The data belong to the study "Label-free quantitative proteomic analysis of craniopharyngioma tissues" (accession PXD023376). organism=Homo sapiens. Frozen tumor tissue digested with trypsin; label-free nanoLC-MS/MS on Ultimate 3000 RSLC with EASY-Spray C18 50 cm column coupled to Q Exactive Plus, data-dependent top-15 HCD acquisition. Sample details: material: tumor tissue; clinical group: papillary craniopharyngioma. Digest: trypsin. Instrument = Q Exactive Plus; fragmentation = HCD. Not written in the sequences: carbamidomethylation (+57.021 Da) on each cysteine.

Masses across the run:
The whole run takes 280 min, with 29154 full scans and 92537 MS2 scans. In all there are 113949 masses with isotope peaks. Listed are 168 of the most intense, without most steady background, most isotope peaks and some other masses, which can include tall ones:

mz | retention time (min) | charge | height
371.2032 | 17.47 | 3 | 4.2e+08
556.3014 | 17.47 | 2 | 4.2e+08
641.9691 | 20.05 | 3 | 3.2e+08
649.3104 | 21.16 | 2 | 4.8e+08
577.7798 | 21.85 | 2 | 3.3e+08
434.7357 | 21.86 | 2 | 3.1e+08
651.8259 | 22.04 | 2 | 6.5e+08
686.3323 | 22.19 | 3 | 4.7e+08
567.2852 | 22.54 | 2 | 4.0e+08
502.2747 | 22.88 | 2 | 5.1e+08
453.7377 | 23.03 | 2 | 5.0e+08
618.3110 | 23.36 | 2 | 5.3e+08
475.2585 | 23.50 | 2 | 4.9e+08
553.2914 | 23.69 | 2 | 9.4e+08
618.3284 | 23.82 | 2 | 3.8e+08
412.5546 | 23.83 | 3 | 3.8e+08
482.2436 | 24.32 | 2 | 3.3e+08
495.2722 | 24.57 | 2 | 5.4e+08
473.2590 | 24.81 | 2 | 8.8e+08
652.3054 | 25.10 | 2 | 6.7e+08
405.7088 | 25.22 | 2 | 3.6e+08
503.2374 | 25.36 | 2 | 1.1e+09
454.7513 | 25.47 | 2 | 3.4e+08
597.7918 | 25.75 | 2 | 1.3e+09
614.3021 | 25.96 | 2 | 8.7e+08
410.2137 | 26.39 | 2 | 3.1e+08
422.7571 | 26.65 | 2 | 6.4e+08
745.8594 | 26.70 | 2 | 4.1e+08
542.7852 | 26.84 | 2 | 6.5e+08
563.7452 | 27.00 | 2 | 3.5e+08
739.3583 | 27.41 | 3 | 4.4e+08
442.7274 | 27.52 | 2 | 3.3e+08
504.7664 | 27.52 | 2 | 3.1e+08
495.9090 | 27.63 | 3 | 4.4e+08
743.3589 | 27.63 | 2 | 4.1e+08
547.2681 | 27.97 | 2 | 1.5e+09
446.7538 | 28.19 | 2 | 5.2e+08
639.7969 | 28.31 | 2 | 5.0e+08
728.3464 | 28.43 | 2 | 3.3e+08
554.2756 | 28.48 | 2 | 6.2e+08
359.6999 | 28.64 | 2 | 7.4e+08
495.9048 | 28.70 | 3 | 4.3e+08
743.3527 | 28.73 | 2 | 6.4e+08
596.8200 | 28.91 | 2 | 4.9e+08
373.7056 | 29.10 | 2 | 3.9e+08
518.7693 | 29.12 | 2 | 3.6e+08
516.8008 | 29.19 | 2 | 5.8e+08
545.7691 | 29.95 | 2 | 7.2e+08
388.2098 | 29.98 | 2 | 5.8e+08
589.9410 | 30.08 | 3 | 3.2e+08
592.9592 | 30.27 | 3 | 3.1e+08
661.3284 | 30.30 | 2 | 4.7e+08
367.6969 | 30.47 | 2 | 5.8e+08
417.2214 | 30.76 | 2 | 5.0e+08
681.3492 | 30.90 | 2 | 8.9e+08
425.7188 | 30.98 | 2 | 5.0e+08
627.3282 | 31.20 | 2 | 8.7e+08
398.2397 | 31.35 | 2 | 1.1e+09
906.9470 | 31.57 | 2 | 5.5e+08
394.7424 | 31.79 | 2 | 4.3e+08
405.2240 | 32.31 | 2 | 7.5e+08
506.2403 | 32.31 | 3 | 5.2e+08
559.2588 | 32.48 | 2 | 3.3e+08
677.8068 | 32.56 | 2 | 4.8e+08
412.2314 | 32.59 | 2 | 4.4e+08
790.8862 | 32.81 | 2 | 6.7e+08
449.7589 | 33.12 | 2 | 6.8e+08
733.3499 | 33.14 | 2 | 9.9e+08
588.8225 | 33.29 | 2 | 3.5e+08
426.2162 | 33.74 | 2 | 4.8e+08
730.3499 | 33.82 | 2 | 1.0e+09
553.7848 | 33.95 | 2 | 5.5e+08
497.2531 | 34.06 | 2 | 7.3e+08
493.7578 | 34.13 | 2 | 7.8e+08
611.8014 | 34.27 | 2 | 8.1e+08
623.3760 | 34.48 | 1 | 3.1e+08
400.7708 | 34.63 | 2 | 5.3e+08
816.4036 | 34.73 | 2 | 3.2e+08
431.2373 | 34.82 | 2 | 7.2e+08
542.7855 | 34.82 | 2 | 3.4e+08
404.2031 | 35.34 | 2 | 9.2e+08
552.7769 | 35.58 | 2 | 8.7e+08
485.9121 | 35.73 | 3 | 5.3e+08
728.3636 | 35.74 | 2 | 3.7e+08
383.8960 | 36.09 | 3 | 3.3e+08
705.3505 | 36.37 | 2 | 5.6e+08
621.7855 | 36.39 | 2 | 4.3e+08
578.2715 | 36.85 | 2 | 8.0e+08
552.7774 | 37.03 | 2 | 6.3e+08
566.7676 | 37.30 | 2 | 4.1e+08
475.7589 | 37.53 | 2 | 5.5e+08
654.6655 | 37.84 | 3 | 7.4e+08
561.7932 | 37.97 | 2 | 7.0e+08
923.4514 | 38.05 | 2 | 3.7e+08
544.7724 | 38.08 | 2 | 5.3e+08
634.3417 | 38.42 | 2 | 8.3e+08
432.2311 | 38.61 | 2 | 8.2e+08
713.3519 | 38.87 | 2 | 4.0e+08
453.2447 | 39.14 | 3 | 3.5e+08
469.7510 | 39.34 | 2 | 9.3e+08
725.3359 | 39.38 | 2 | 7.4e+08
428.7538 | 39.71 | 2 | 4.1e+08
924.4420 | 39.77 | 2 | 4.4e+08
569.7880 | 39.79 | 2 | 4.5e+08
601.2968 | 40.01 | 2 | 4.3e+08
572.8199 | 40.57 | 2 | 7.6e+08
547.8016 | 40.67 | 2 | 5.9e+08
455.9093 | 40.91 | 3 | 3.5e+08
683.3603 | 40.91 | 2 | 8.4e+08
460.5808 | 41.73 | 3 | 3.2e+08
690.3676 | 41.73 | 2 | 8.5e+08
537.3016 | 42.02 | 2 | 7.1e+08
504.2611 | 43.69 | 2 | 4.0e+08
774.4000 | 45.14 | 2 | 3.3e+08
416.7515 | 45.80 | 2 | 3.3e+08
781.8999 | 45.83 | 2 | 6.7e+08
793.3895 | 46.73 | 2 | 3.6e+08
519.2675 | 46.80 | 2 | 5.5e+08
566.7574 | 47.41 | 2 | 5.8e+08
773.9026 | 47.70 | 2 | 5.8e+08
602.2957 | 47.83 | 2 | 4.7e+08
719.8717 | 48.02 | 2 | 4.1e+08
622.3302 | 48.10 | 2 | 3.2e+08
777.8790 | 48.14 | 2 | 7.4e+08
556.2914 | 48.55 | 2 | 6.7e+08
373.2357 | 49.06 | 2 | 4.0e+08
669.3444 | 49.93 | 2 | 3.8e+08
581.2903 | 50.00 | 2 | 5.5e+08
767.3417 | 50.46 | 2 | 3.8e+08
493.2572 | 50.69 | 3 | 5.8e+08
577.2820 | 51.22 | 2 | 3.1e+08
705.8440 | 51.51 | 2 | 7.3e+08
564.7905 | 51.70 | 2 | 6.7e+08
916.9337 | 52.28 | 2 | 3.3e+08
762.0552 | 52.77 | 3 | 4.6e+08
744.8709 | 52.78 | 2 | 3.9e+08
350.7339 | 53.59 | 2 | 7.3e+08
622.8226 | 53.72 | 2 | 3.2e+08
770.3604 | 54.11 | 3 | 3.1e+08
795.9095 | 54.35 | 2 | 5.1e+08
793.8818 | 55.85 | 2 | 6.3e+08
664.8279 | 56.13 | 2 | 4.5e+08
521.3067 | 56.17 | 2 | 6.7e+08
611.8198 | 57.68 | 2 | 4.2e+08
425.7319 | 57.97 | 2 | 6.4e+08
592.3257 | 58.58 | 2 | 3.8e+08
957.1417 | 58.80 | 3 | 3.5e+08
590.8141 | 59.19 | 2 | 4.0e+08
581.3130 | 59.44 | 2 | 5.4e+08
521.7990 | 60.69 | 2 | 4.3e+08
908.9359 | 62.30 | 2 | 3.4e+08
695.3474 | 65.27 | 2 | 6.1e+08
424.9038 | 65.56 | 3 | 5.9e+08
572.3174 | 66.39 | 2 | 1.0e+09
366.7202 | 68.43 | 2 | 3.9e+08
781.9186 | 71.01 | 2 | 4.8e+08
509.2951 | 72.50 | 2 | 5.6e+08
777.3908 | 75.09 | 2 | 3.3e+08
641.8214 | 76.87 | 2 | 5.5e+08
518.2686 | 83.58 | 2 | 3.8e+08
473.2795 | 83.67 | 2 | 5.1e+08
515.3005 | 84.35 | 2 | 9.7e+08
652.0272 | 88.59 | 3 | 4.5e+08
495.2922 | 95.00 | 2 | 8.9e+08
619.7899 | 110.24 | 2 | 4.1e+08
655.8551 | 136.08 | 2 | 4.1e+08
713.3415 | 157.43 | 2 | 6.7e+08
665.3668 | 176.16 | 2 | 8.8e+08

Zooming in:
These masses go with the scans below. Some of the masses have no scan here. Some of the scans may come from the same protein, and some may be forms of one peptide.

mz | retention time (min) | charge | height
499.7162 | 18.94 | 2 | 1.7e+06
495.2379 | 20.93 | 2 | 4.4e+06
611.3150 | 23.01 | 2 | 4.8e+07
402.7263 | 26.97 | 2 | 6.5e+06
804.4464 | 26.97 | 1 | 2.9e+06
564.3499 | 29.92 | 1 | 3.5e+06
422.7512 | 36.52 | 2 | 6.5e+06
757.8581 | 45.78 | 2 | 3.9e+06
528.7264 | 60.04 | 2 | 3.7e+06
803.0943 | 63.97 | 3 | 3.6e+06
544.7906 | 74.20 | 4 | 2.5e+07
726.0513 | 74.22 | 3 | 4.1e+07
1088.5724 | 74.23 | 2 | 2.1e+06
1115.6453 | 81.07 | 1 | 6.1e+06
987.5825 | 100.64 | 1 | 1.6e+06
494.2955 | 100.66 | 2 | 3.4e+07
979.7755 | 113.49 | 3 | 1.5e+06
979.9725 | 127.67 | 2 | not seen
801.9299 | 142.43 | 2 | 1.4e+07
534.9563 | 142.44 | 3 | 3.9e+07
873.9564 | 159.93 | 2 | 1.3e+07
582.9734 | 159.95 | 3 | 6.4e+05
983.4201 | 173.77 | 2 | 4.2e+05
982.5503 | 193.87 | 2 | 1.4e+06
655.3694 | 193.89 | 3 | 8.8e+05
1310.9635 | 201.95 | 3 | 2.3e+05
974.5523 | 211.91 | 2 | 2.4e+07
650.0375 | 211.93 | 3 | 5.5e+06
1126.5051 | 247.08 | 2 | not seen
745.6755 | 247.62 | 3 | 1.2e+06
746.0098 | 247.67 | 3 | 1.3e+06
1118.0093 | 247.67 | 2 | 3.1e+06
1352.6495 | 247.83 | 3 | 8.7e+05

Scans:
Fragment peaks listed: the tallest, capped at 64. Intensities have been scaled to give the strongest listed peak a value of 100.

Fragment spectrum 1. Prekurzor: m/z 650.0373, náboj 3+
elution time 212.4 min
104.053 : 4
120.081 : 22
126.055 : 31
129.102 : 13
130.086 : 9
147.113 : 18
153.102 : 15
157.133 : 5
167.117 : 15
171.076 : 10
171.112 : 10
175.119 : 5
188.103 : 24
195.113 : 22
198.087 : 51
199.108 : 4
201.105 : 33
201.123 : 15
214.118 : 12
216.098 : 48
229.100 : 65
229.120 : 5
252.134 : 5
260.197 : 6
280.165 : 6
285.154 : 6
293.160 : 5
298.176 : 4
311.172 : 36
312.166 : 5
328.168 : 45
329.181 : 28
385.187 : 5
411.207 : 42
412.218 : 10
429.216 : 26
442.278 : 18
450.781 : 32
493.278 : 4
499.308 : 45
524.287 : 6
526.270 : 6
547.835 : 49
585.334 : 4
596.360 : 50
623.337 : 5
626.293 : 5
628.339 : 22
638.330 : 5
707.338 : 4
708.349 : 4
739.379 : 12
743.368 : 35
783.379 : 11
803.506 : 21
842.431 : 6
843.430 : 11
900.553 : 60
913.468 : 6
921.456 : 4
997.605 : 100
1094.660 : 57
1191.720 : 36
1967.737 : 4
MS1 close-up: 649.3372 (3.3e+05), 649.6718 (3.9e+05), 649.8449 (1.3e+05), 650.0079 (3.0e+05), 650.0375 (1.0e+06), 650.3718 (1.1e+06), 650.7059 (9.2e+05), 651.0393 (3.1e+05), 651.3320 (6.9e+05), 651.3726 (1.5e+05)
Possible identities:
- NTIPMVTPPPPPVFSLLK (prob. 99%)
Protein: Calcium-activated chloride channel regulator 4 (CLCA4, Q14CN2)
Matched peaks: imm. M at 104.053, imm. F at 120.081, y1-H2O at 129.102, y1-NH3 at 130.086, y1 at 147.113, PP-CO internal at 167.117, TP-CO internal at 171.112, a2 at 188.103, PP internal at 195.113, b2-H2O at 198.087, TP internal at 199.108, PM-CO internal at 201.105, VT internal at 201.123, b2 at 216.098, PM internal at 229.100, y2 at 260.197, VTP-H2O internal at 280.165, VTP internal at 298.176, b3-H2O at 311.172, PMV internal at 328.168, b3 at 329.181, PMVT internal at 429.216, y8++ at 450.781, y9++ at 499.308, PMVTP internal at 526.270, y10++ at 547.835, y11++ at 596.360, b6-H2O at 638.330, b7-H2O at 739.379, y7 at 803.506, y8 at 900.553, y9 at 997.605, y10 at 1094.660, y11 at 1191.720

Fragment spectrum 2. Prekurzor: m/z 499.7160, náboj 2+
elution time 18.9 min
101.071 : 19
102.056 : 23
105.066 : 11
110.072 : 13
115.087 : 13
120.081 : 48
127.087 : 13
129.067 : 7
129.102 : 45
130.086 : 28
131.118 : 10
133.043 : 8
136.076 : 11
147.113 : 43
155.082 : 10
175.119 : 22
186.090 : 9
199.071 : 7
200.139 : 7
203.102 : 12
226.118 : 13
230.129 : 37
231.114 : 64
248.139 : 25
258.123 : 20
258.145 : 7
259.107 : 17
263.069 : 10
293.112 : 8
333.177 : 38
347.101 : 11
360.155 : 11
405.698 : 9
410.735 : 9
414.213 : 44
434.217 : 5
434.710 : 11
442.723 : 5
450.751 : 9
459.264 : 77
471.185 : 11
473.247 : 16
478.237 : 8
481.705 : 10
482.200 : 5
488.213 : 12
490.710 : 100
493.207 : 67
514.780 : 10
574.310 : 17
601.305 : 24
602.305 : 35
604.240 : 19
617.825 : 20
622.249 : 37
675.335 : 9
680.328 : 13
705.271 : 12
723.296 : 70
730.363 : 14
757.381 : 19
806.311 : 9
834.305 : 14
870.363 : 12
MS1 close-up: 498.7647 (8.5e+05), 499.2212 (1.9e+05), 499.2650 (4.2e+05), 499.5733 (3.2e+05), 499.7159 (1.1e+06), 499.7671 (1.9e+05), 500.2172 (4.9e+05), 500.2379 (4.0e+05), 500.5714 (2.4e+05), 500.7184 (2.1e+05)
Possible identities:
- QFTECGEK (prob. 99%)
Protein: Calcium-activated chloride channel regulator 4 (CLCA4, Q14CN2)
Matched peaks: a1 at 101.071, imm. E at 102.056, imm. F at 120.081, y1-H2O at 129.102, y1-NH3 at 130.086, imm. C(cam) at 133.043, y1 at 147.113, a2 at 248.139, b2-H2O at 258.123, y2-H2O at 258.145, b2-NH3 at 259.107, y3 at 333.177, ECG internal at 347.101, b3-NH3 at 360.155, b4-H2O at 488.213, p-H2O++ at 490.710, y4 at 493.207, y5-H2O at 604.240, y5 at 622.249, b6-H2O at 705.271, y6 at 723.296, b7-H2O at 834.305, y7 at 870.363

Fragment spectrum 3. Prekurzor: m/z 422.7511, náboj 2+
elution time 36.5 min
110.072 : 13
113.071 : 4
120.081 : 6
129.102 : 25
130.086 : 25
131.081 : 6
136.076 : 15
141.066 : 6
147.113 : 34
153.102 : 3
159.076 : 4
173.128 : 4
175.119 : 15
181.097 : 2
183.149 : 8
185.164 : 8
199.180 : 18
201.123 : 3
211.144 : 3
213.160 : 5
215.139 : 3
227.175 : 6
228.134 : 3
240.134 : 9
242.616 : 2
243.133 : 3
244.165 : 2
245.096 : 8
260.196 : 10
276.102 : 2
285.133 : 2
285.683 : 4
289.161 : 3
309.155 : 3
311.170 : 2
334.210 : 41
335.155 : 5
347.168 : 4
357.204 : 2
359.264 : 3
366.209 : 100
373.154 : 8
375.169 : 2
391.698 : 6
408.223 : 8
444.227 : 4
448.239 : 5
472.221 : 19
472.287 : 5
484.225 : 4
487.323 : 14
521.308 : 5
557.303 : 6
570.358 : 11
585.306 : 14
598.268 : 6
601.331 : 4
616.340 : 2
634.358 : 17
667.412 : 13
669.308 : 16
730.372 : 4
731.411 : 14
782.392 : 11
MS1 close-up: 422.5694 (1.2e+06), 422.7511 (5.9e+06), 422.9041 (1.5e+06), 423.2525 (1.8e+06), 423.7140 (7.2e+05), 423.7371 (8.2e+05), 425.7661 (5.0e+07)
Possible identities:
- LPM[Oxidation]GAVIK (prob. 99%)
Protein: Amine oxidase [flavin-containing] A (MAOA, P21397)
Matched peaks: y1-H2O at 129.102, y1-NH3 at 130.086, y1 at 147.113, a2 at 183.149, b2 at 211.144, GAV internal at 228.134, y5++ at 244.165, y2 at 260.196, M[Oxidation]GA internal at 276.102, y7-CH4SO++ at 334.210, y3 at 359.264, y7++ at 366.209, PM[Oxidation]GA internal at 373.154, M[Oxidation]GAV internal at 375.169, PM[Oxidation]GAV internal at 472.221, y5 at 487.323, b6-CH4SO at 521.308, y6-CH4SO at 570.358, b6 at 585.306, y6 at 634.358, y7-CH4SO at 667.412, y7 at 731.411

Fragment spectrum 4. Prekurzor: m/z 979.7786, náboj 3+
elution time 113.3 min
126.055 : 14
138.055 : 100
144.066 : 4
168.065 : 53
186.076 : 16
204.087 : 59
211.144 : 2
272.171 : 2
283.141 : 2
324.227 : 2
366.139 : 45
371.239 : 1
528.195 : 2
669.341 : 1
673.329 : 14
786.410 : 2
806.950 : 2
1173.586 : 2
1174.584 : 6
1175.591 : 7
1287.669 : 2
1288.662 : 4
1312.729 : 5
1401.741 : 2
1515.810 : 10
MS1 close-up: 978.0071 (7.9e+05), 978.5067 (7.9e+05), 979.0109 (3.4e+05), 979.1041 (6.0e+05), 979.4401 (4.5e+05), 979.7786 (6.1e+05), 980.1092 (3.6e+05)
Possible identities:
- N[Glycan:HexNAc4Hex5]VSILIPENWK as its M+2 isotope (prob. 90%)
Protein: Calcium-activated chloride channel regulator 4 (CLCA4, Q14CN2)
Matched peaks: HexNAc fragment oxonium at 138.055, HexNAc fragment oxonium at 144.066, HexNAc-2H2O oxonium at 168.065, HexNAc-H2O oxonium at 186.076, HexNAc oxonium at 204.087, IP internal at 211.144, b3-H2O at 283.141, LIP internal at 324.227, HexHexNAc oxonium at 366.139, Hex2HexNAc oxonium at 528.195, y5 at 673.329, y6 at 786.410, Y0 at 1312.729, Y1 at 1515.810

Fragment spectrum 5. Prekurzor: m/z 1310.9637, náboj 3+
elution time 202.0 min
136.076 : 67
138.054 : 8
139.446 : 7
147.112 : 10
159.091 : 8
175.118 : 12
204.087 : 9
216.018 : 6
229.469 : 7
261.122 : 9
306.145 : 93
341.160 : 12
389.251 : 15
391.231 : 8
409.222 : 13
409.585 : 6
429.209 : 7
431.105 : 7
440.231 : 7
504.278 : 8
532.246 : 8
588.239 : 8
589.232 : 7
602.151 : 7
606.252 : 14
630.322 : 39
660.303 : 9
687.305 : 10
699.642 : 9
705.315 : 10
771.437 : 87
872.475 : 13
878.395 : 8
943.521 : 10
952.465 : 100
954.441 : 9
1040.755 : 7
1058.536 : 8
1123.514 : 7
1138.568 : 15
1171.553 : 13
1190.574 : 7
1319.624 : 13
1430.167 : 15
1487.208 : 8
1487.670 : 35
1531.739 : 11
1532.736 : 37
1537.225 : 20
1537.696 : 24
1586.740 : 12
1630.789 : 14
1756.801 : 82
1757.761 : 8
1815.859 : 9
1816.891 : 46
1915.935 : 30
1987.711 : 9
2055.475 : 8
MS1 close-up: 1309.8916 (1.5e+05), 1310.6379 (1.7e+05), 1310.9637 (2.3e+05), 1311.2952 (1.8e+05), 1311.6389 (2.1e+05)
Possible identities:
- AAYIPGWVVN[Deamidated]GEIEANPPRPEIDEDTQTTLEDFSR (prob. 90%)
Protein: Calcium-activated chloride channel regulator 4 (CLCA4, Q14CN2)
Matched peaks: imm. Y at 136.076, imm. W at 159.091, y1 at 175.118, b3 at 306.145, PGW internal at 341.160, y3 at 409.222, PGWV internal at 440.231, b20-NH3++ at 1058.536, y19++ at 1123.514, y20-H2O++ at 1171.553, y25++ at 1430.167, y26++ at 1487.670, b28++ at 1532.736, y27++ at 1537.225, y28++ at 1586.740, b30-H2O++ at 1630.789, y31++ at 1756.801

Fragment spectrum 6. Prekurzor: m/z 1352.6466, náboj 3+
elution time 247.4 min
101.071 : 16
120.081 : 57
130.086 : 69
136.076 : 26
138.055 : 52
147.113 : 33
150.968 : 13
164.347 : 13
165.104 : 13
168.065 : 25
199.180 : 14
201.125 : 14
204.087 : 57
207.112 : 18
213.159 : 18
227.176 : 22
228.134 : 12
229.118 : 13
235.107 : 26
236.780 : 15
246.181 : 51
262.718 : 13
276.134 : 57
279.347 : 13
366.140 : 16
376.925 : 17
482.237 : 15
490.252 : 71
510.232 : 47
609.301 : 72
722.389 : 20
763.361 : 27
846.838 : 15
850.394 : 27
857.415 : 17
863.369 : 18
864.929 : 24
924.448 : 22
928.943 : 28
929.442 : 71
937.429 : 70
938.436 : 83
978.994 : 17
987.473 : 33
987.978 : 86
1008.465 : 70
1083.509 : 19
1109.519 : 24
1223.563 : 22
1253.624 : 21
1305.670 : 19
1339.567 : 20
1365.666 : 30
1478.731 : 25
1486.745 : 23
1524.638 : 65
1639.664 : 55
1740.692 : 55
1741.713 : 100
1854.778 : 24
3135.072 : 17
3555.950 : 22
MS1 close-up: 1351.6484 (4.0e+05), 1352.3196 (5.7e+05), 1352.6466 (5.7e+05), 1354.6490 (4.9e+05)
Possible identities:
- YAFQVIGELHSQ[Deamidated]LDGSEVLLLTDGEDNTASSCIDEVK as its M+2 isotope (prob. 50%)
- YAFQVIGELHSQLDGSEVLLLTDGEDNTASSCIDEVK as its M+3 isotope (prob. 35%)
Protein: Calcium-activated chloride channel regulator 4 (CLCA4, Q14CN2)
Matched peaks, assuming the first: imm. Q at 101.071, imm. F at 120.081, y1-NH3 at 130.086, imm. Y at 136.076, y1 at 147.113, LL-CO internal at 199.180, LD-CO internal at 201.125, a2 at 207.112, VI internal at 213.159, LL internal at 227.176, QV internal at 228.134, LD internal at 229.118, b2 at 235.107, y2 at 246.181, FQ internal at 276.134, a4 at 482.237, y4 at 490.252, b4 at 510.232, b5 at 609.301, b6 at 722.389, y6 at 763.361, y7 at 850.394, b16-H2O++ at 864.929, b17-H2O++ at 929.442, y8 at 937.429, b17++ at 938.436, b18++ at 987.978, y9 at 1008.465, y10 at 1109.519, y11 at 1223.563, y14 at 1524.638, y15 at 1639.664, y16 at 1740.692

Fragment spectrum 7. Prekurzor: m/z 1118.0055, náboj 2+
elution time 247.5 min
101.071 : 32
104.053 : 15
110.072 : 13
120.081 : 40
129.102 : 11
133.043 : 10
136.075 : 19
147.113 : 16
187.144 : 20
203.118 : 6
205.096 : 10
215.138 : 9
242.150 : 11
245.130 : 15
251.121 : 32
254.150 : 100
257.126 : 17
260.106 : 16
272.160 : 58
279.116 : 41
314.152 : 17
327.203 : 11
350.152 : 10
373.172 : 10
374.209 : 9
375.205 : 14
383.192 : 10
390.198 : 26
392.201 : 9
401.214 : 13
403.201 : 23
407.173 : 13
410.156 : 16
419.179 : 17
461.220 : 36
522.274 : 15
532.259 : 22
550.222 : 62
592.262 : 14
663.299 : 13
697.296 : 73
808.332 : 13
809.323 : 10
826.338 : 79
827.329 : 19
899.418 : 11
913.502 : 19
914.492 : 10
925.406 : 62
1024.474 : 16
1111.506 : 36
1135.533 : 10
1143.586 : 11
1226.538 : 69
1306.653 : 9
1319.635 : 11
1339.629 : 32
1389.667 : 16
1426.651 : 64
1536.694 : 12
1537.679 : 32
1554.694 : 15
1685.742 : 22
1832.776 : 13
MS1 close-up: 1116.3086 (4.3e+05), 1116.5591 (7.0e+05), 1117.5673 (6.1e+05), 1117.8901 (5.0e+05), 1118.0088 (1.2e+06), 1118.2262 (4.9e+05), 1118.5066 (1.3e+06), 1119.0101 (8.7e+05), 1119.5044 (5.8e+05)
Possible identities:
- ASIMFMQSIDSVVEFCNEK (prob. 99%)
Protein: Calcium-activated chloride channel regulator 4 (CLCA4, Q14CN2)
Matched peaks: imm. Q at 101.071, imm. M at 104.053, imm. F at 120.081, y1-H2O at 129.102, imm. C(cam) at 133.043, y1 at 147.113, IM internal at 245.130, MF-CO internal at 251.121, b3-H2O at 254.150, MQ internal at 260.106, b3 at 272.160, MF internal at 279.116, y3-NH3 at 373.172, a4 at 375.205, y3 at 390.198, IMF internal at 392.201, b4 at 403.201, FMQ internal at 407.173, MFM internal at 410.156, b5-H2O at 532.259, y4 at 550.222, b6-H2O at 663.299, y5 at 697.296, y6-H2O at 808.332, y6 at 826.338, y7 at 925.406, y8 at 1024.474, y9 at 1111.506, y10 at 1226.538, y11 at 1339.629, y12 at 1426.651, y13-H2O at 1536.694, y13-NH3 at 1537.679, y13 at 1554.694, y14 at 1685.742

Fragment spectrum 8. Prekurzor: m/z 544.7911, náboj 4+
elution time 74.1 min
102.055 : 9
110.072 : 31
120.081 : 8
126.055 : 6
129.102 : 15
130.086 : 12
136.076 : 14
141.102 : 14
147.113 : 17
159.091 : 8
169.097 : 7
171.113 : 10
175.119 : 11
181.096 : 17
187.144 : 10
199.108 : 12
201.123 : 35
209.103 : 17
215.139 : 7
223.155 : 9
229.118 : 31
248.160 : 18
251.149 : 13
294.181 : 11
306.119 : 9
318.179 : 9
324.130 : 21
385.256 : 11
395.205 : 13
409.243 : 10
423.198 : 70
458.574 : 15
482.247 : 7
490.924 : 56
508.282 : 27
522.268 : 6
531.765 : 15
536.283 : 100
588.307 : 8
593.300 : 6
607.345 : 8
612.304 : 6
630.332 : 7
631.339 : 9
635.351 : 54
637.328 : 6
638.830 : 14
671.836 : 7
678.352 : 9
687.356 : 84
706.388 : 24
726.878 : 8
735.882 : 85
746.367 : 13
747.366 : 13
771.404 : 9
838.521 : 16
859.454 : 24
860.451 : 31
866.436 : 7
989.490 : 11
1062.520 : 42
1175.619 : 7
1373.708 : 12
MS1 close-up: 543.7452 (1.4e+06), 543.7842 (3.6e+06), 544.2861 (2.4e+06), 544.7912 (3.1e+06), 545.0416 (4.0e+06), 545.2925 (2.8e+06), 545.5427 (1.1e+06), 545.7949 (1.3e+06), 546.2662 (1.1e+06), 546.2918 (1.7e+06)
Possible identities:
- HADVIVAPPTLPGRDEPYTK (prob. 99%)
Protein: Calcium-activated chloride channel regulator 4 (CLCA4, Q14CN2)
Matched peaks: imm. E at 102.055, imm. H at 110.072, y1-H2O at 129.102, y1-NH3 at 130.086, imm. Y at 136.076, AP-CO internal at 141.102, y1 at 147.113, AP internal at 169.097, VA internal at 171.113, PT-H2O internal at 181.096, TL-CO internal at 187.144, PT internal at 199.108, b2 at 209.103, TL internal at 215.139, y2 at 248.160, b3-H2O at 306.119, b6++ at 318.179, b3 at 324.130, a4 at 395.205, PPTL internal at 409.243, b4 at 423.198, y12+++ at 458.574, y13+++ at 490.924, y9++ at 531.765, b5 at 536.283, y10++ at 588.307, b6 at 635.351, y11++ at 638.830, y12-H2O++ at 678.352, y12++ at 687.356, b7 at 706.388, y13-H2O++ at 726.878, y13++ at 735.882, y14++ at 771.404, y9 at 1062.520, y12 at 1373.708

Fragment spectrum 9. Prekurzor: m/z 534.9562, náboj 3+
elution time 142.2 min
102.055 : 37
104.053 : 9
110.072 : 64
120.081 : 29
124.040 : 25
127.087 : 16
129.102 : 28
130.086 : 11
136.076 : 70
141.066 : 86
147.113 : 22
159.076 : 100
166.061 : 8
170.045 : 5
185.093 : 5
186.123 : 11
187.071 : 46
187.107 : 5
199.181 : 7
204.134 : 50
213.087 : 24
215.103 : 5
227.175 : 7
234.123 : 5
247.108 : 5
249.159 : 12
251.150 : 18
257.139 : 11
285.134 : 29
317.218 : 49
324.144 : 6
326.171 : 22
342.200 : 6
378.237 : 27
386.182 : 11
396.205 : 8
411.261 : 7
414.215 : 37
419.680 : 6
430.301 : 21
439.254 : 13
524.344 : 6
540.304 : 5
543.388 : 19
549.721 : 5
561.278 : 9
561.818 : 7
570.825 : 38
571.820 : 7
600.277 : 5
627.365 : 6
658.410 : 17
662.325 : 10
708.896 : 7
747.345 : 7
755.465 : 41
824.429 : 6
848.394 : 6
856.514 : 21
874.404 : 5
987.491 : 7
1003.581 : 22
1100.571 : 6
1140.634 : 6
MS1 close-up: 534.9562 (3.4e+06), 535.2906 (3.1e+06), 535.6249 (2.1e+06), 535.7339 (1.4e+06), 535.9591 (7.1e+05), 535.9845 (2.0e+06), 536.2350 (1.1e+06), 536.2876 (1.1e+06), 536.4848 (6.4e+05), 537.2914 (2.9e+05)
Possible identities:
- GEYIHFTPDLLLGK (prob. 99%)
Protein: Calcium-activated chloride channel regulator 4 (CLCA4, Q14CN2)
Matched peaks: imm. E at 102.055, imm. H at 110.072, imm. F at 120.081, y1-H2O at 129.102, y1-NH3 at 130.086, imm. Y at 136.076, y1 at 147.113, a2 at 159.076, PD-CO internal at 185.093, y2-H2O at 186.123, b2 at 187.071, y2-NH3 at 187.107, LL-CO internal at 199.181, y2 at 204.134, PD internal at 213.087, LL internal at 227.175, IH internal at 251.150, HF-CO internal at 257.139, HF internal at 285.134, y3 at 317.218, PDL internal at 326.171, DLL internal at 342.200, y7++ at 378.237, HFT internal at 386.182, YIH internal at 414.215, y4 at 430.301, PDLL internal at 439.254, y5 at 543.388, YIHF internal at 561.278, y10-H2O++ at 561.818, y10++ at 570.825, b5 at 600.277, y11++ at 627.365, y6 at 658.410, y12++ at 708.896, b6 at 747.345, y7 at 755.465, b7 at 848.394, y8 at 856.514, y9 at 1003.581, y10 at 1140.634

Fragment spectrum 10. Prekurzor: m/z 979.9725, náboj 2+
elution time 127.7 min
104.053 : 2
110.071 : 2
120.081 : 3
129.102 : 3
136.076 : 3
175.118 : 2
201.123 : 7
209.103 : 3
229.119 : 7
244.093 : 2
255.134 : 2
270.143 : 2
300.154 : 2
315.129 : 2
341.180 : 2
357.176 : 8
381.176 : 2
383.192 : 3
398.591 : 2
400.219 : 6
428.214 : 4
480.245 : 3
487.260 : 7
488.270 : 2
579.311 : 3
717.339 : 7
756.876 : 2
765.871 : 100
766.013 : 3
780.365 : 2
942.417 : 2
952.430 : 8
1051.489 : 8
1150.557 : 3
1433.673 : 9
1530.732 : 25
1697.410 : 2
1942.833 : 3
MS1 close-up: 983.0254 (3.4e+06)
Possible identities: none found

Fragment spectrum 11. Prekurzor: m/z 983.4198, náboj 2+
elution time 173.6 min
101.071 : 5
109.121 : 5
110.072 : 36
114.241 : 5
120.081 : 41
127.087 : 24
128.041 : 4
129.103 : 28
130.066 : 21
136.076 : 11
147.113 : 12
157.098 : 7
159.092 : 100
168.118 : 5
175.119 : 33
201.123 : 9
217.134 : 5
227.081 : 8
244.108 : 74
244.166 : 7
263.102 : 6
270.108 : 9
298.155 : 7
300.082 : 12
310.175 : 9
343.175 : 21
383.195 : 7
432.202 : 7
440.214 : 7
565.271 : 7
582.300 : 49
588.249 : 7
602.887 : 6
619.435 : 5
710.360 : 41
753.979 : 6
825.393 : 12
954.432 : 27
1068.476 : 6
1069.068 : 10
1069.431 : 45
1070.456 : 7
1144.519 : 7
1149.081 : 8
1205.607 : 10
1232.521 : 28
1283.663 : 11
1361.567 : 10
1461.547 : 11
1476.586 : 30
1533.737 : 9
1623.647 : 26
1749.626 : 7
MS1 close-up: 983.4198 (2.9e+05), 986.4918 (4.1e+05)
Possible identities:
- WGVFDEYN[Deamidated]EDQPFYR (prob. 80%)
Protein: Calcium-activated chloride channel regulator 4 (CLCA4, Q14CN2), if the peptide is right
Matched peaks: imm. Q at 101.071, imm. F at 120.081, GV-CO internal at 129.103, imm. Y at 136.076, GV internal at 157.098, imm. W at 159.092, y1 at 175.119, b2 at 244.108, FD internal at 263.102, b3 at 343.175, y4-NH3 at 565.271, y4 at 582.300, y5 at 710.360, y6 at 825.393, y7 at 954.432, y9 at 1232.521, y10 at 1361.567, y11 at 1476.586, y12 at 1623.647

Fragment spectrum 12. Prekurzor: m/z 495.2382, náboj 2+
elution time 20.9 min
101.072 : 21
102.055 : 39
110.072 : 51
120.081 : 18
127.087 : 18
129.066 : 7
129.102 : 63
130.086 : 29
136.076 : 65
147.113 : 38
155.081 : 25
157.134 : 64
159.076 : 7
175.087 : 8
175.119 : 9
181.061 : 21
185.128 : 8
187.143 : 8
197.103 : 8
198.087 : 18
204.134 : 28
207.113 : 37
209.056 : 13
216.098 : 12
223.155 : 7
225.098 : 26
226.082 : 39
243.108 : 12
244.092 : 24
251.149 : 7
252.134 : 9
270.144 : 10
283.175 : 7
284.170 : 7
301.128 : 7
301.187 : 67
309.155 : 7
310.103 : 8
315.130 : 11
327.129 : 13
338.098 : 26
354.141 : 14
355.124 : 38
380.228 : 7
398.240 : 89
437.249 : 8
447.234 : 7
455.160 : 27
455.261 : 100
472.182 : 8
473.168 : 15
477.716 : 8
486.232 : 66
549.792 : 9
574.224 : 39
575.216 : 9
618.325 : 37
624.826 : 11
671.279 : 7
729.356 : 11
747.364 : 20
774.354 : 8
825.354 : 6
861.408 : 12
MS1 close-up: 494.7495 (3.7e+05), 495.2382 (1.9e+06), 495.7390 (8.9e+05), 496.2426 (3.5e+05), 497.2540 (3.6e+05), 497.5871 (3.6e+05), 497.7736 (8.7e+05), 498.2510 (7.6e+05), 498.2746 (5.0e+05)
Possible identities:
- QNEYGPPGK (prob. 99%)
Protein: Calcium-activated chloride channel regulator 4 (CLCA4, Q14CN2)
Matched peaks: a1 at 101.072, imm. E at 102.055, GP-CO internal at 127.087, y1-H2O at 129.102, y1-NH3 at 130.086, imm. Y at 136.076, y1 at 147.113, GP internal at 155.081, y2 at 204.134, NE-CO internal at 216.098, b2-H2O at 225.098, b2-NH3 at 226.082, b2 at 243.108, NE internal at 244.092, GPP internal at 252.134, y3-H2O at 283.175, y3 at 301.187, GPPG internal at 309.155, b3-H2O at 354.141, b3-NH3 at 355.124, y4-H2O at 380.228, y4 at 398.240, y5 at 455.261, p-H2O++ at 486.232, b5-H2O at 574.224, y6 at 618.325, b6-H2O at 671.279, y7-H2O at 729.356, y7 at 747.364, b8-H2O at 825.354, y8 at 861.408

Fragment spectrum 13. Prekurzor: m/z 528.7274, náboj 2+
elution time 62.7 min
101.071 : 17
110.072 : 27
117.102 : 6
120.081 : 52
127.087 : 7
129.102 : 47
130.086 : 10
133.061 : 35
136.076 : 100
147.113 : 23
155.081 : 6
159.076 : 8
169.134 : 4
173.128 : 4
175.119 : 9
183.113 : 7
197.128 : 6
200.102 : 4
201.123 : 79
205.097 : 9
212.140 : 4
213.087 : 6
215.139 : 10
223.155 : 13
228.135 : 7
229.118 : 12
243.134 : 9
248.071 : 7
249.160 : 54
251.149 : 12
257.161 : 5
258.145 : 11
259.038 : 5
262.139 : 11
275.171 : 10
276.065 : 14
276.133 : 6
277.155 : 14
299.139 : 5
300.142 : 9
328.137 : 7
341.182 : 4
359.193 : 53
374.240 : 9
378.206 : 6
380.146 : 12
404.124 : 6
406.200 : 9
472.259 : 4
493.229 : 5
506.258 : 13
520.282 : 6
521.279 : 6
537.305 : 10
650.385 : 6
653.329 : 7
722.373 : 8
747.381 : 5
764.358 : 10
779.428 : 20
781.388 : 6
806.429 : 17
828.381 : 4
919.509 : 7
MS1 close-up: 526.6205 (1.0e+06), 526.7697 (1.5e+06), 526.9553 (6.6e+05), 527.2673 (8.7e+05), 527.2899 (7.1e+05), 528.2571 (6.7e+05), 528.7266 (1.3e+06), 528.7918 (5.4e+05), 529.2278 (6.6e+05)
Possible identities:
- DCQFFPDK (prob. 99%)
Protein: Calcium-activated chloride channel regulator 4 (CLCA4, Q14CN2)
Matched peaks: imm. Q at 101.071, imm. F at 120.081, y1-H2O at 129.102, y1-NH3 at 130.086, y1 at 147.113, a2 at 248.071, y2 at 262.139, b2 at 276.065, y3-H2O at 341.182, y3 at 359.193, b3 at 404.124, y4 at 506.258, y5 at 653.329, y6-NH3 at 764.358, y6 at 781.388

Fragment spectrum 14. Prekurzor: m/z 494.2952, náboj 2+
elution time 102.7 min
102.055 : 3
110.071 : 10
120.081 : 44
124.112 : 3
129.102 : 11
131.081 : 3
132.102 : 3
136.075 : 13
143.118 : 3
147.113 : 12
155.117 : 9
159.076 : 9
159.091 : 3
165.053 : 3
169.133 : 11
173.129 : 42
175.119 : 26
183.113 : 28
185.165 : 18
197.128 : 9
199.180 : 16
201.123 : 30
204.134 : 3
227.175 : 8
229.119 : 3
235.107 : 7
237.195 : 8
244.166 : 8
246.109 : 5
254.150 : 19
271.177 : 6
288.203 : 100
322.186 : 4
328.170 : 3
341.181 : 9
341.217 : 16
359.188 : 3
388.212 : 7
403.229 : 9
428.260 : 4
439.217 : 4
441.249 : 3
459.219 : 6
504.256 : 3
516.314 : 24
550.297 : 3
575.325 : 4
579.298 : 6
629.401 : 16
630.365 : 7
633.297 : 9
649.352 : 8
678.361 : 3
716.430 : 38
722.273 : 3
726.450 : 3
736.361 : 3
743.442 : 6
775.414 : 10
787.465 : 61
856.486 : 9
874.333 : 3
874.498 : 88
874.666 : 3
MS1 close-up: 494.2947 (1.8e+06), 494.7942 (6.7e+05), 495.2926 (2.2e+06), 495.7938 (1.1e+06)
Possible identities:
- ISASILDLR (prob. 99%)
Protein: Calcium-activated chloride channel regulator 4 (CLCA4, Q14CN2)
Matched peaks: SA-CO internal at 131.081, SA internal at 159.076, a2 at 173.129, y1 at 175.119, b2-H2O at 183.113, IL-CO internal at 199.180, b2 at 201.123, IL internal at 227.175, LD internal at 229.119, a3 at 244.166, SAS internal at 246.109, b3-H2O at 254.150, y2-NH3 at 271.177, y2 at 288.203, b4-H2O at 341.181, b4 at 359.188, y3 at 403.229, y4 at 516.314, y5 at 629.401, y6 at 716.430, y7 at 787.465, y8-H2O at 856.486, y8 at 874.498

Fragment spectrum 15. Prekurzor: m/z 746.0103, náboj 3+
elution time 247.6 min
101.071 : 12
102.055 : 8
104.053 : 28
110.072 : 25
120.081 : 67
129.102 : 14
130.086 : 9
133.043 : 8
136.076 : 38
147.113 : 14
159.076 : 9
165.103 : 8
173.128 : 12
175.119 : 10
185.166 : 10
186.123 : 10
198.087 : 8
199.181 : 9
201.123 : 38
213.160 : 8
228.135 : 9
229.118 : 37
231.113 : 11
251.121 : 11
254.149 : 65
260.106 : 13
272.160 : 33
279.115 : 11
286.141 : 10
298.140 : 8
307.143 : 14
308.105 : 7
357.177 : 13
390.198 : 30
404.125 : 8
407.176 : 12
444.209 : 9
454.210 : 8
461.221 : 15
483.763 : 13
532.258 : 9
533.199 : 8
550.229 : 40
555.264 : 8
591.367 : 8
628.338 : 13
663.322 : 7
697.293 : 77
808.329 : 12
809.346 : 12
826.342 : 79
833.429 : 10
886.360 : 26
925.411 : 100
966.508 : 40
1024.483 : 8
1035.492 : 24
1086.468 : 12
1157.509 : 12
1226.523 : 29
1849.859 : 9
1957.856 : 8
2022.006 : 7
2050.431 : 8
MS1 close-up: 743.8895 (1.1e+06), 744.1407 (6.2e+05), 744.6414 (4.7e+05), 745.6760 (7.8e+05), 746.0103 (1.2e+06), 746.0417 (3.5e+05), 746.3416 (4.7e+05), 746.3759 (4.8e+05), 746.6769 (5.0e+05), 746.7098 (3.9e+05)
Possible identities:
- ASIMFMQSIDSVVEFCNEK as its M+1 isotope (prob. 99%)
Protein: Calcium-activated chloride channel regulator 4 (CLCA4, Q14CN2)
Matched peaks: imm. Q at 101.071, imm. E at 102.055, imm. M at 104.053, imm. F at 120.081, y1-H2O at 129.102, y1-NH3 at 130.086, imm. C(cam) at 133.043, y1 at 147.113, b2 at 159.076, SI-CO internal at 173.128, SI internal at 201.123, ID internal at 229.118, MF-CO internal at 251.121, b3-H2O at 254.149, MQ internal at 260.106, b3 at 272.160, MF internal at 279.115, FC internal at 308.105, y3 at 390.198, CNE internal at 404.125, FMQ internal at 407.176, QSID internal at 444.209, b5-H2O at 532.258, y4-NH3 at 533.199, y4 at 550.229, y5 at 697.293, y6-H2O at 808.329, y6 at 826.342, y7 at 925.411, y8 at 1024.483, y10 at 1226.523

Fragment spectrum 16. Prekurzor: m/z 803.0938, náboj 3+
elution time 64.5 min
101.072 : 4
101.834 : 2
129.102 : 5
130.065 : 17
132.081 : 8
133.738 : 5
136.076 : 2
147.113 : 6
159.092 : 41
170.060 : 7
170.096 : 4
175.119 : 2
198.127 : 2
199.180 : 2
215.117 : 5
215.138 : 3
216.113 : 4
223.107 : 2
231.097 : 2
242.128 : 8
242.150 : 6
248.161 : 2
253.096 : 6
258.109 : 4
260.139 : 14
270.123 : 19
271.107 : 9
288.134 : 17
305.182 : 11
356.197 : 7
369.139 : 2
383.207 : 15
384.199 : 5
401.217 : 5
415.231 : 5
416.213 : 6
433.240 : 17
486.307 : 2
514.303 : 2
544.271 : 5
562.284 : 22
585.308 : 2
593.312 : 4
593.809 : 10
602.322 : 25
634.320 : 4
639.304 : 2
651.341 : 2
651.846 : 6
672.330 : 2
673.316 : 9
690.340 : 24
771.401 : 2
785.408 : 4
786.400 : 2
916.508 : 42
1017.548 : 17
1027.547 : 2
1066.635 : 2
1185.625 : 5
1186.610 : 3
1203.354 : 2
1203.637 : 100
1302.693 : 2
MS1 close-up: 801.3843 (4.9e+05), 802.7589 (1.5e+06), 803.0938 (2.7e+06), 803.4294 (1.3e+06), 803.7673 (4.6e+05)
Possible identities:
- ERDALSLELYRNTITNEELK (prob. 25%)
Matched peaks: y1-H2O at 129.102, imm. Y at 136.076, y1 at 147.113, b7-H2O++ at 384.199, b5 at 585.308, b6 at 672.330, b7 at 785.408, b9 at 1027.547

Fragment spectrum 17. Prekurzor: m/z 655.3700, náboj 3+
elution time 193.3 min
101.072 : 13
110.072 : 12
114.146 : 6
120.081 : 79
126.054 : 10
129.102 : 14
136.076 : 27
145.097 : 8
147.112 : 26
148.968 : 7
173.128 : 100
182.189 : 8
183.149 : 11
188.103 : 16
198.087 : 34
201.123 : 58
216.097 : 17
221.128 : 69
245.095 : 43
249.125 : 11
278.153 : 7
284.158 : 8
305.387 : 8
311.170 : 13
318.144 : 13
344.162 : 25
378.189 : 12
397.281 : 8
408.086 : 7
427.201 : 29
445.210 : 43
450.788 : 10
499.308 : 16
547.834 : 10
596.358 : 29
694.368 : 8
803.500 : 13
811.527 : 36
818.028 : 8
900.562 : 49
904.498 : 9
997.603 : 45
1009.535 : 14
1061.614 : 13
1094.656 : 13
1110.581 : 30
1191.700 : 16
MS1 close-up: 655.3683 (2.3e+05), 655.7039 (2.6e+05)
Compared with scan 1, the neutral mass is about 16.00 Da heavier. The peaks in common include that scan's y8, y8++, y9, y9++, y10, y10++, y11 and y11++.
Possible identities:
- NTIPM[Oxidation]VTPPPPPVFSLLK (prob. 90%)
Protein: Calcium-activated chloride channel regulator 4 (CLCA4, Q14CN2)
Matched peaks: imm. F at 120.081, y1-H2O at 129.102, y1 at 147.112, a2 at 188.103, b2-H2O at 198.087, b2 at 216.097, b3-H2O at 311.170, PM[Oxidation]V internal at 344.162, PM[Oxidation]VT internal at 445.210, y8++ at 450.788, y9++ at 499.308, y10++ at 547.834, y11++ at 596.358, y7 at 803.500, y8 at 900.562, y9 at 997.603, y10 at 1094.656, y11 at 1191.700

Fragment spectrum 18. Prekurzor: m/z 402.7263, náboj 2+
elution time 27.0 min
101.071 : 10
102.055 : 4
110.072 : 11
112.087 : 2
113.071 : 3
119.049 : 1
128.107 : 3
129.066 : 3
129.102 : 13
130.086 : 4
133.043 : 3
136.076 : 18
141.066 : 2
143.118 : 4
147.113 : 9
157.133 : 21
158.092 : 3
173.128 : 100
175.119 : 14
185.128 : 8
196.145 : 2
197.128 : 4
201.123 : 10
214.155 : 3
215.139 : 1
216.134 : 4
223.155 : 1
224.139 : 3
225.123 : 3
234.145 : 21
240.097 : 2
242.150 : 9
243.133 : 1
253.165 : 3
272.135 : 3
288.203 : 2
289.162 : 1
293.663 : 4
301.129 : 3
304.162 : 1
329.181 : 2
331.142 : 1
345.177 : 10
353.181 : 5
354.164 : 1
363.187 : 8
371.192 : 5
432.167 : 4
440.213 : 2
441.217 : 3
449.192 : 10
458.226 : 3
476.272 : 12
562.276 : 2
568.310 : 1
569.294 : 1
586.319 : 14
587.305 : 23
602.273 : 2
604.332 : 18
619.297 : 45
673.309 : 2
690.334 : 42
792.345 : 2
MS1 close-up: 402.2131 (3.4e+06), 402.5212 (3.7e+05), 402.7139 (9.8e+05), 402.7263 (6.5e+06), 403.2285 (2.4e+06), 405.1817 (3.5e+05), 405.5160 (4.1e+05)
Possible identities:
- SLQLESK (prob. 90%)
- SIQLESK (prob. 5%)
Protein: Calcium-activated chloride channel regulator 4 (CLCA4, Q14CN2) (or a close relative)
Matched peaks, assuming the first: imm. Q at 101.071, imm. E at 102.055, y1-H2O at 129.102, y1-NH3 at 130.086, y1 at 147.113, a2 at 173.128, b2 at 201.123, LE-CO internal at 215.139, y2-H2O at 216.134, LE-H2O internal at 225.123, y2 at 234.145, LE internal at 243.133, y5-H2O++ at 293.663, b3 at 329.181, y3-H2O at 345.177, QLE-H2O internal at 353.181, y3 at 363.187, QLE internal at 371.192, QLES internal at 458.226, y4 at 476.272, y5-H2O at 586.319, y5-NH3 at 587.305, y5 at 604.332
Looks chimeric with: IAGLCNR (2+, m/z 402.21): y1 at 175.119, b2 at 185.128, b3 at 242.150, y2 at 289.162, y3 at 449.192, y4 at 562.276, y5 at 619.297, y6 at 690.334

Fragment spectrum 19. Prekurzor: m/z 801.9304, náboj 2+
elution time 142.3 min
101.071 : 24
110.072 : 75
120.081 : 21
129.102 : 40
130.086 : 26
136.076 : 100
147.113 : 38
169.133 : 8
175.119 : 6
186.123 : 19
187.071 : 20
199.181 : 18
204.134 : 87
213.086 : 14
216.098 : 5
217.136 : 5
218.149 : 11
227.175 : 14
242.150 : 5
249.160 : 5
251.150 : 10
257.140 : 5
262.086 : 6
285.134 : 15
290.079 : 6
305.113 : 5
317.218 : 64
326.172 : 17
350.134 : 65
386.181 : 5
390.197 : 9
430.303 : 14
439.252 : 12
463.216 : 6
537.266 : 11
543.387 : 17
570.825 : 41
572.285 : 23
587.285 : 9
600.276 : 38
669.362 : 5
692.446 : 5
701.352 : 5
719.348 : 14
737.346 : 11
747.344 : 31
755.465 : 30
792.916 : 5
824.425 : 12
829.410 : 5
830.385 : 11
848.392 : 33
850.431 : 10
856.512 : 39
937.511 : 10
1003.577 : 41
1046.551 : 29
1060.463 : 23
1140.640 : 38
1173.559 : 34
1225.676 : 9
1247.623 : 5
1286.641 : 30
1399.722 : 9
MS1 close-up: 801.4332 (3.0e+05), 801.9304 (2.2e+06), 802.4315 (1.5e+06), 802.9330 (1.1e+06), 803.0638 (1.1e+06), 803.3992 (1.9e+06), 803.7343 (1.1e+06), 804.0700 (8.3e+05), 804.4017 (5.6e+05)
The same neutral mass as scan 9, at another charge and at about the same time. The peaks in common include that scan's y3, y4, y5, y7, y8, y9, y10 and y10++.
Possible identities:
- GEYIHFTPDLLLGK (prob. 99%)
Protein: Calcium-activated chloride channel regulator 4 (CLCA4, Q14CN2)
Matched peaks: imm. H at 110.072, imm. F at 120.081, y1-H2O at 129.102, y1-NH3 at 130.086, imm. Y at 136.076, y1 at 147.113, y2-H2O at 186.123, b2 at 187.071, LL-CO internal at 199.181, y2 at 204.134, PD internal at 213.086, LL internal at 227.175, IH internal at 251.150, HF-CO internal at 257.140, HF internal at 285.134, y3 at 317.218, PDL internal at 326.172, b3 at 350.134, HFT internal at 386.181, y4 at 430.303, PDLL internal at 439.252, b4 at 463.216, y5 at 543.387, y10++ at 570.825, a5 at 572.285, b10++ at 587.285, b5 at 600.276, a6 at 719.348, b6 at 747.344, y7 at 755.465, p-H2O++ at 792.916, b7-H2O at 830.385, b7 at 848.392, y8 at 856.512, y9 at 1003.577, b9 at 1060.463, y10 at 1140.640, b10 at 1173.559, b11 at 1286.641, b12 at 1399.722

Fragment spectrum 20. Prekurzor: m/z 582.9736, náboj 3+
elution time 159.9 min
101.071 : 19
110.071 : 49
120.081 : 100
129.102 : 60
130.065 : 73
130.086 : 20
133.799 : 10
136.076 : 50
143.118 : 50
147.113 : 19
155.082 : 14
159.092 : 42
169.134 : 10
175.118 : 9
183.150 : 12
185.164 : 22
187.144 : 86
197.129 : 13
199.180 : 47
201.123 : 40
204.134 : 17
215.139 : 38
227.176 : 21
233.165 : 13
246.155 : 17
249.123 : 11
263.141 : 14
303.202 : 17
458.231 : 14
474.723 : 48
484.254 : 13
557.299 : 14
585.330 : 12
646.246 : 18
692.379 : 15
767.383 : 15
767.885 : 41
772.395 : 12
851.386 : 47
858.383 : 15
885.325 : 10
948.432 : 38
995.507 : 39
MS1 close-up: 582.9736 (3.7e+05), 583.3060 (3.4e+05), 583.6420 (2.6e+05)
Possible identities:
- IILTWTAPGDNFDVGK (prob. 90%)
Protein: Calcium-activated chloride channel regulator 4 (CLCA4, Q14CN2)
Matched peaks: imm. F at 120.081, y1-H2O at 129.102, y1-NH3 at 130.086, y1 at 147.113, imm. W at 159.092, a2 at 199.180, y2 at 204.134, b2 at 227.176, y3 at 303.202, y9++ at 474.723, PGDNFD internal at 646.246, y8 at 851.386, y9 at 948.432

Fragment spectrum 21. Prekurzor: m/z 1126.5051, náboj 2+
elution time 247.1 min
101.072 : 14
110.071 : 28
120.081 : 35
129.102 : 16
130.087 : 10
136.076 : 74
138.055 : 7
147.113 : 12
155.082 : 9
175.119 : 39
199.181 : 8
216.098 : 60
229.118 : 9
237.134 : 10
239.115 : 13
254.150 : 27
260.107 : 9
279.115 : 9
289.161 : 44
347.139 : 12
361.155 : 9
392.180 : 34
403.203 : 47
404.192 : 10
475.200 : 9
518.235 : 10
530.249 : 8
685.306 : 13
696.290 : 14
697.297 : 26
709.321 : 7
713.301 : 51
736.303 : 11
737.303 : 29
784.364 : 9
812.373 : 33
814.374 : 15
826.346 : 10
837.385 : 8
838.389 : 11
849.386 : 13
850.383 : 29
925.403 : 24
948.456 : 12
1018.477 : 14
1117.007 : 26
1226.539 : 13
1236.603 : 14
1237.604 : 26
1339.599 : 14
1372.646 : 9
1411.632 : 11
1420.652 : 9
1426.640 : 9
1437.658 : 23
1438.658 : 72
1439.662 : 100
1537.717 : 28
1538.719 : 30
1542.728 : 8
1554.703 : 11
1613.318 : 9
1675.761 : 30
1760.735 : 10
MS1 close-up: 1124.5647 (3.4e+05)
Possible identities:
- ASIMFM[Oxidation]QSIDSVVEFCNEK as its M+1 isotope (prob. 95%)
Protein: Calcium-activated chloride channel regulator 4 (CLCA4, Q14CN2)
Matched peaks: imm. Q at 101.072, imm. F at 120.081, y1-H2O at 129.102, y1-NH3 at 130.087, y1 at 147.113, b3-H2O at 254.150, b4 at 403.203, b6 at 697.297, y6 at 826.346, y7 at 925.403, p-H2O++ at 1117.007, y10 at 1226.539, y11 at 1339.599, y12 at 1426.640, b14-NH3 at 1537.717, b14-NH3 M+1 at 1538.719, b14 at 1554.703

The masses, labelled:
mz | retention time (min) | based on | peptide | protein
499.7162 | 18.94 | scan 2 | QFTECGEK | CLCA4
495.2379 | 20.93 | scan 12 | QNEYGPPGK | CLCA4
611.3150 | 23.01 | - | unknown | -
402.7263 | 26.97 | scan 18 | SLQLESK | CLCA4 (or a close relative)
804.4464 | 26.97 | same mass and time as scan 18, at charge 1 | SLQLESK | CLCA4 (or a close relative)
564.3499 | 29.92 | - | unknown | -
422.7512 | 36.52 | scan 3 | LPM[Oxidation]GAVIK | MAOA
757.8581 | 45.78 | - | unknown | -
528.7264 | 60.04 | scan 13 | DCQFFPDK | CLCA4
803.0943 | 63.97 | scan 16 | ERDALSLELYRNTITNEELK (only a guess) | -
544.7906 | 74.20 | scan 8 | HADVIVAPPTLPGRDEPYTK | CLCA4
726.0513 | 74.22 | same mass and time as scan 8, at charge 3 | HADVIVAPPTLPGRDEPYTK | CLCA4
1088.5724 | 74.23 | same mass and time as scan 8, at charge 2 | HADVIVAPPTLPGRDEPYTK | CLCA4
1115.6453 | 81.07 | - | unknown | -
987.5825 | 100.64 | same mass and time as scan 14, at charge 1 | ISASILDLR | CLCA4
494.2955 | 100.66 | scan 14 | ISASILDLR | CLCA4
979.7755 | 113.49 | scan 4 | N[Glycan:HexNAc4Hex5]VSILIPENWK as its M+2 isotope | CLCA4
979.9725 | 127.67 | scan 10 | unknown | -
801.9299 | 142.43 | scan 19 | GEYIHFTPDLLLGK | CLCA4
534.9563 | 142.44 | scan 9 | GEYIHFTPDLLLGK | CLCA4
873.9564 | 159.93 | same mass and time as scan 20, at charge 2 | IILTWTAPGDNFDVGK | CLCA4
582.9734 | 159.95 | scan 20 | IILTWTAPGDNFDVGK | CLCA4
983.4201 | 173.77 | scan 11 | WGVFDEYN[Deamidated]EDQPFYR (uncertain) | CLCA4, if the peptide is right
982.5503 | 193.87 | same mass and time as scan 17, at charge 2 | NTIPM[Oxidation]VTPPPPPVFSLLK | CLCA4
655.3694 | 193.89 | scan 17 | NTIPM[Oxidation]VTPPPPPVFSLLK | CLCA4
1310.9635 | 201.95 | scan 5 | AAYIPGWVVN[Deamidated]GEIEANPPRPEIDEDTQTTLEDFSR | CLCA4
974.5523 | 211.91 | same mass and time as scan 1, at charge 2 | NTIPMVTPPPPPVFSLLK | CLCA4
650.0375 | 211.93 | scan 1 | NTIPMVTPPPPPVFSLLK | CLCA4
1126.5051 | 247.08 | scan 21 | ASIMFM[Oxidation]QSIDSVVEFCNEK as its M+1 isotope | CLCA4
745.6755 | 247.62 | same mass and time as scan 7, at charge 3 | ASIMFMQSIDSVVEFCNEK | CLCA4
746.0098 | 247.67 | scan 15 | ASIMFMQSIDSVVEFCNEK as its M+1 isotope | CLCA4
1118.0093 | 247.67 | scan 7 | ASIMFMQSIDSVVEFCNEK | CLCA4
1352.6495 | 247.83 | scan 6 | YAFQVIGELHSQ[Deamidated]LDGSEVLLLTDGEDNTASSCIDEVK as its M+2 isotope (uncertain) | CLCA4

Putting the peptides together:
- Scans 1, 2, 4, 5, 6, 7, 8, 9, 12, 13, 14, 15, 17, 18, 19, 20 and 21: 13 peptides of Calcium-activated chloride channel regulator 4 (CLCA4, Q14CN2). These scans cover residues 75-85, 100-141, 143-151, 222-229, 235-253, 284-301, 391-427, 487-493, 698-732, 770-785 and 793-801 of its 919 residues. 1 of the peptides could also come from a close relative. Scan 11 may belong here too.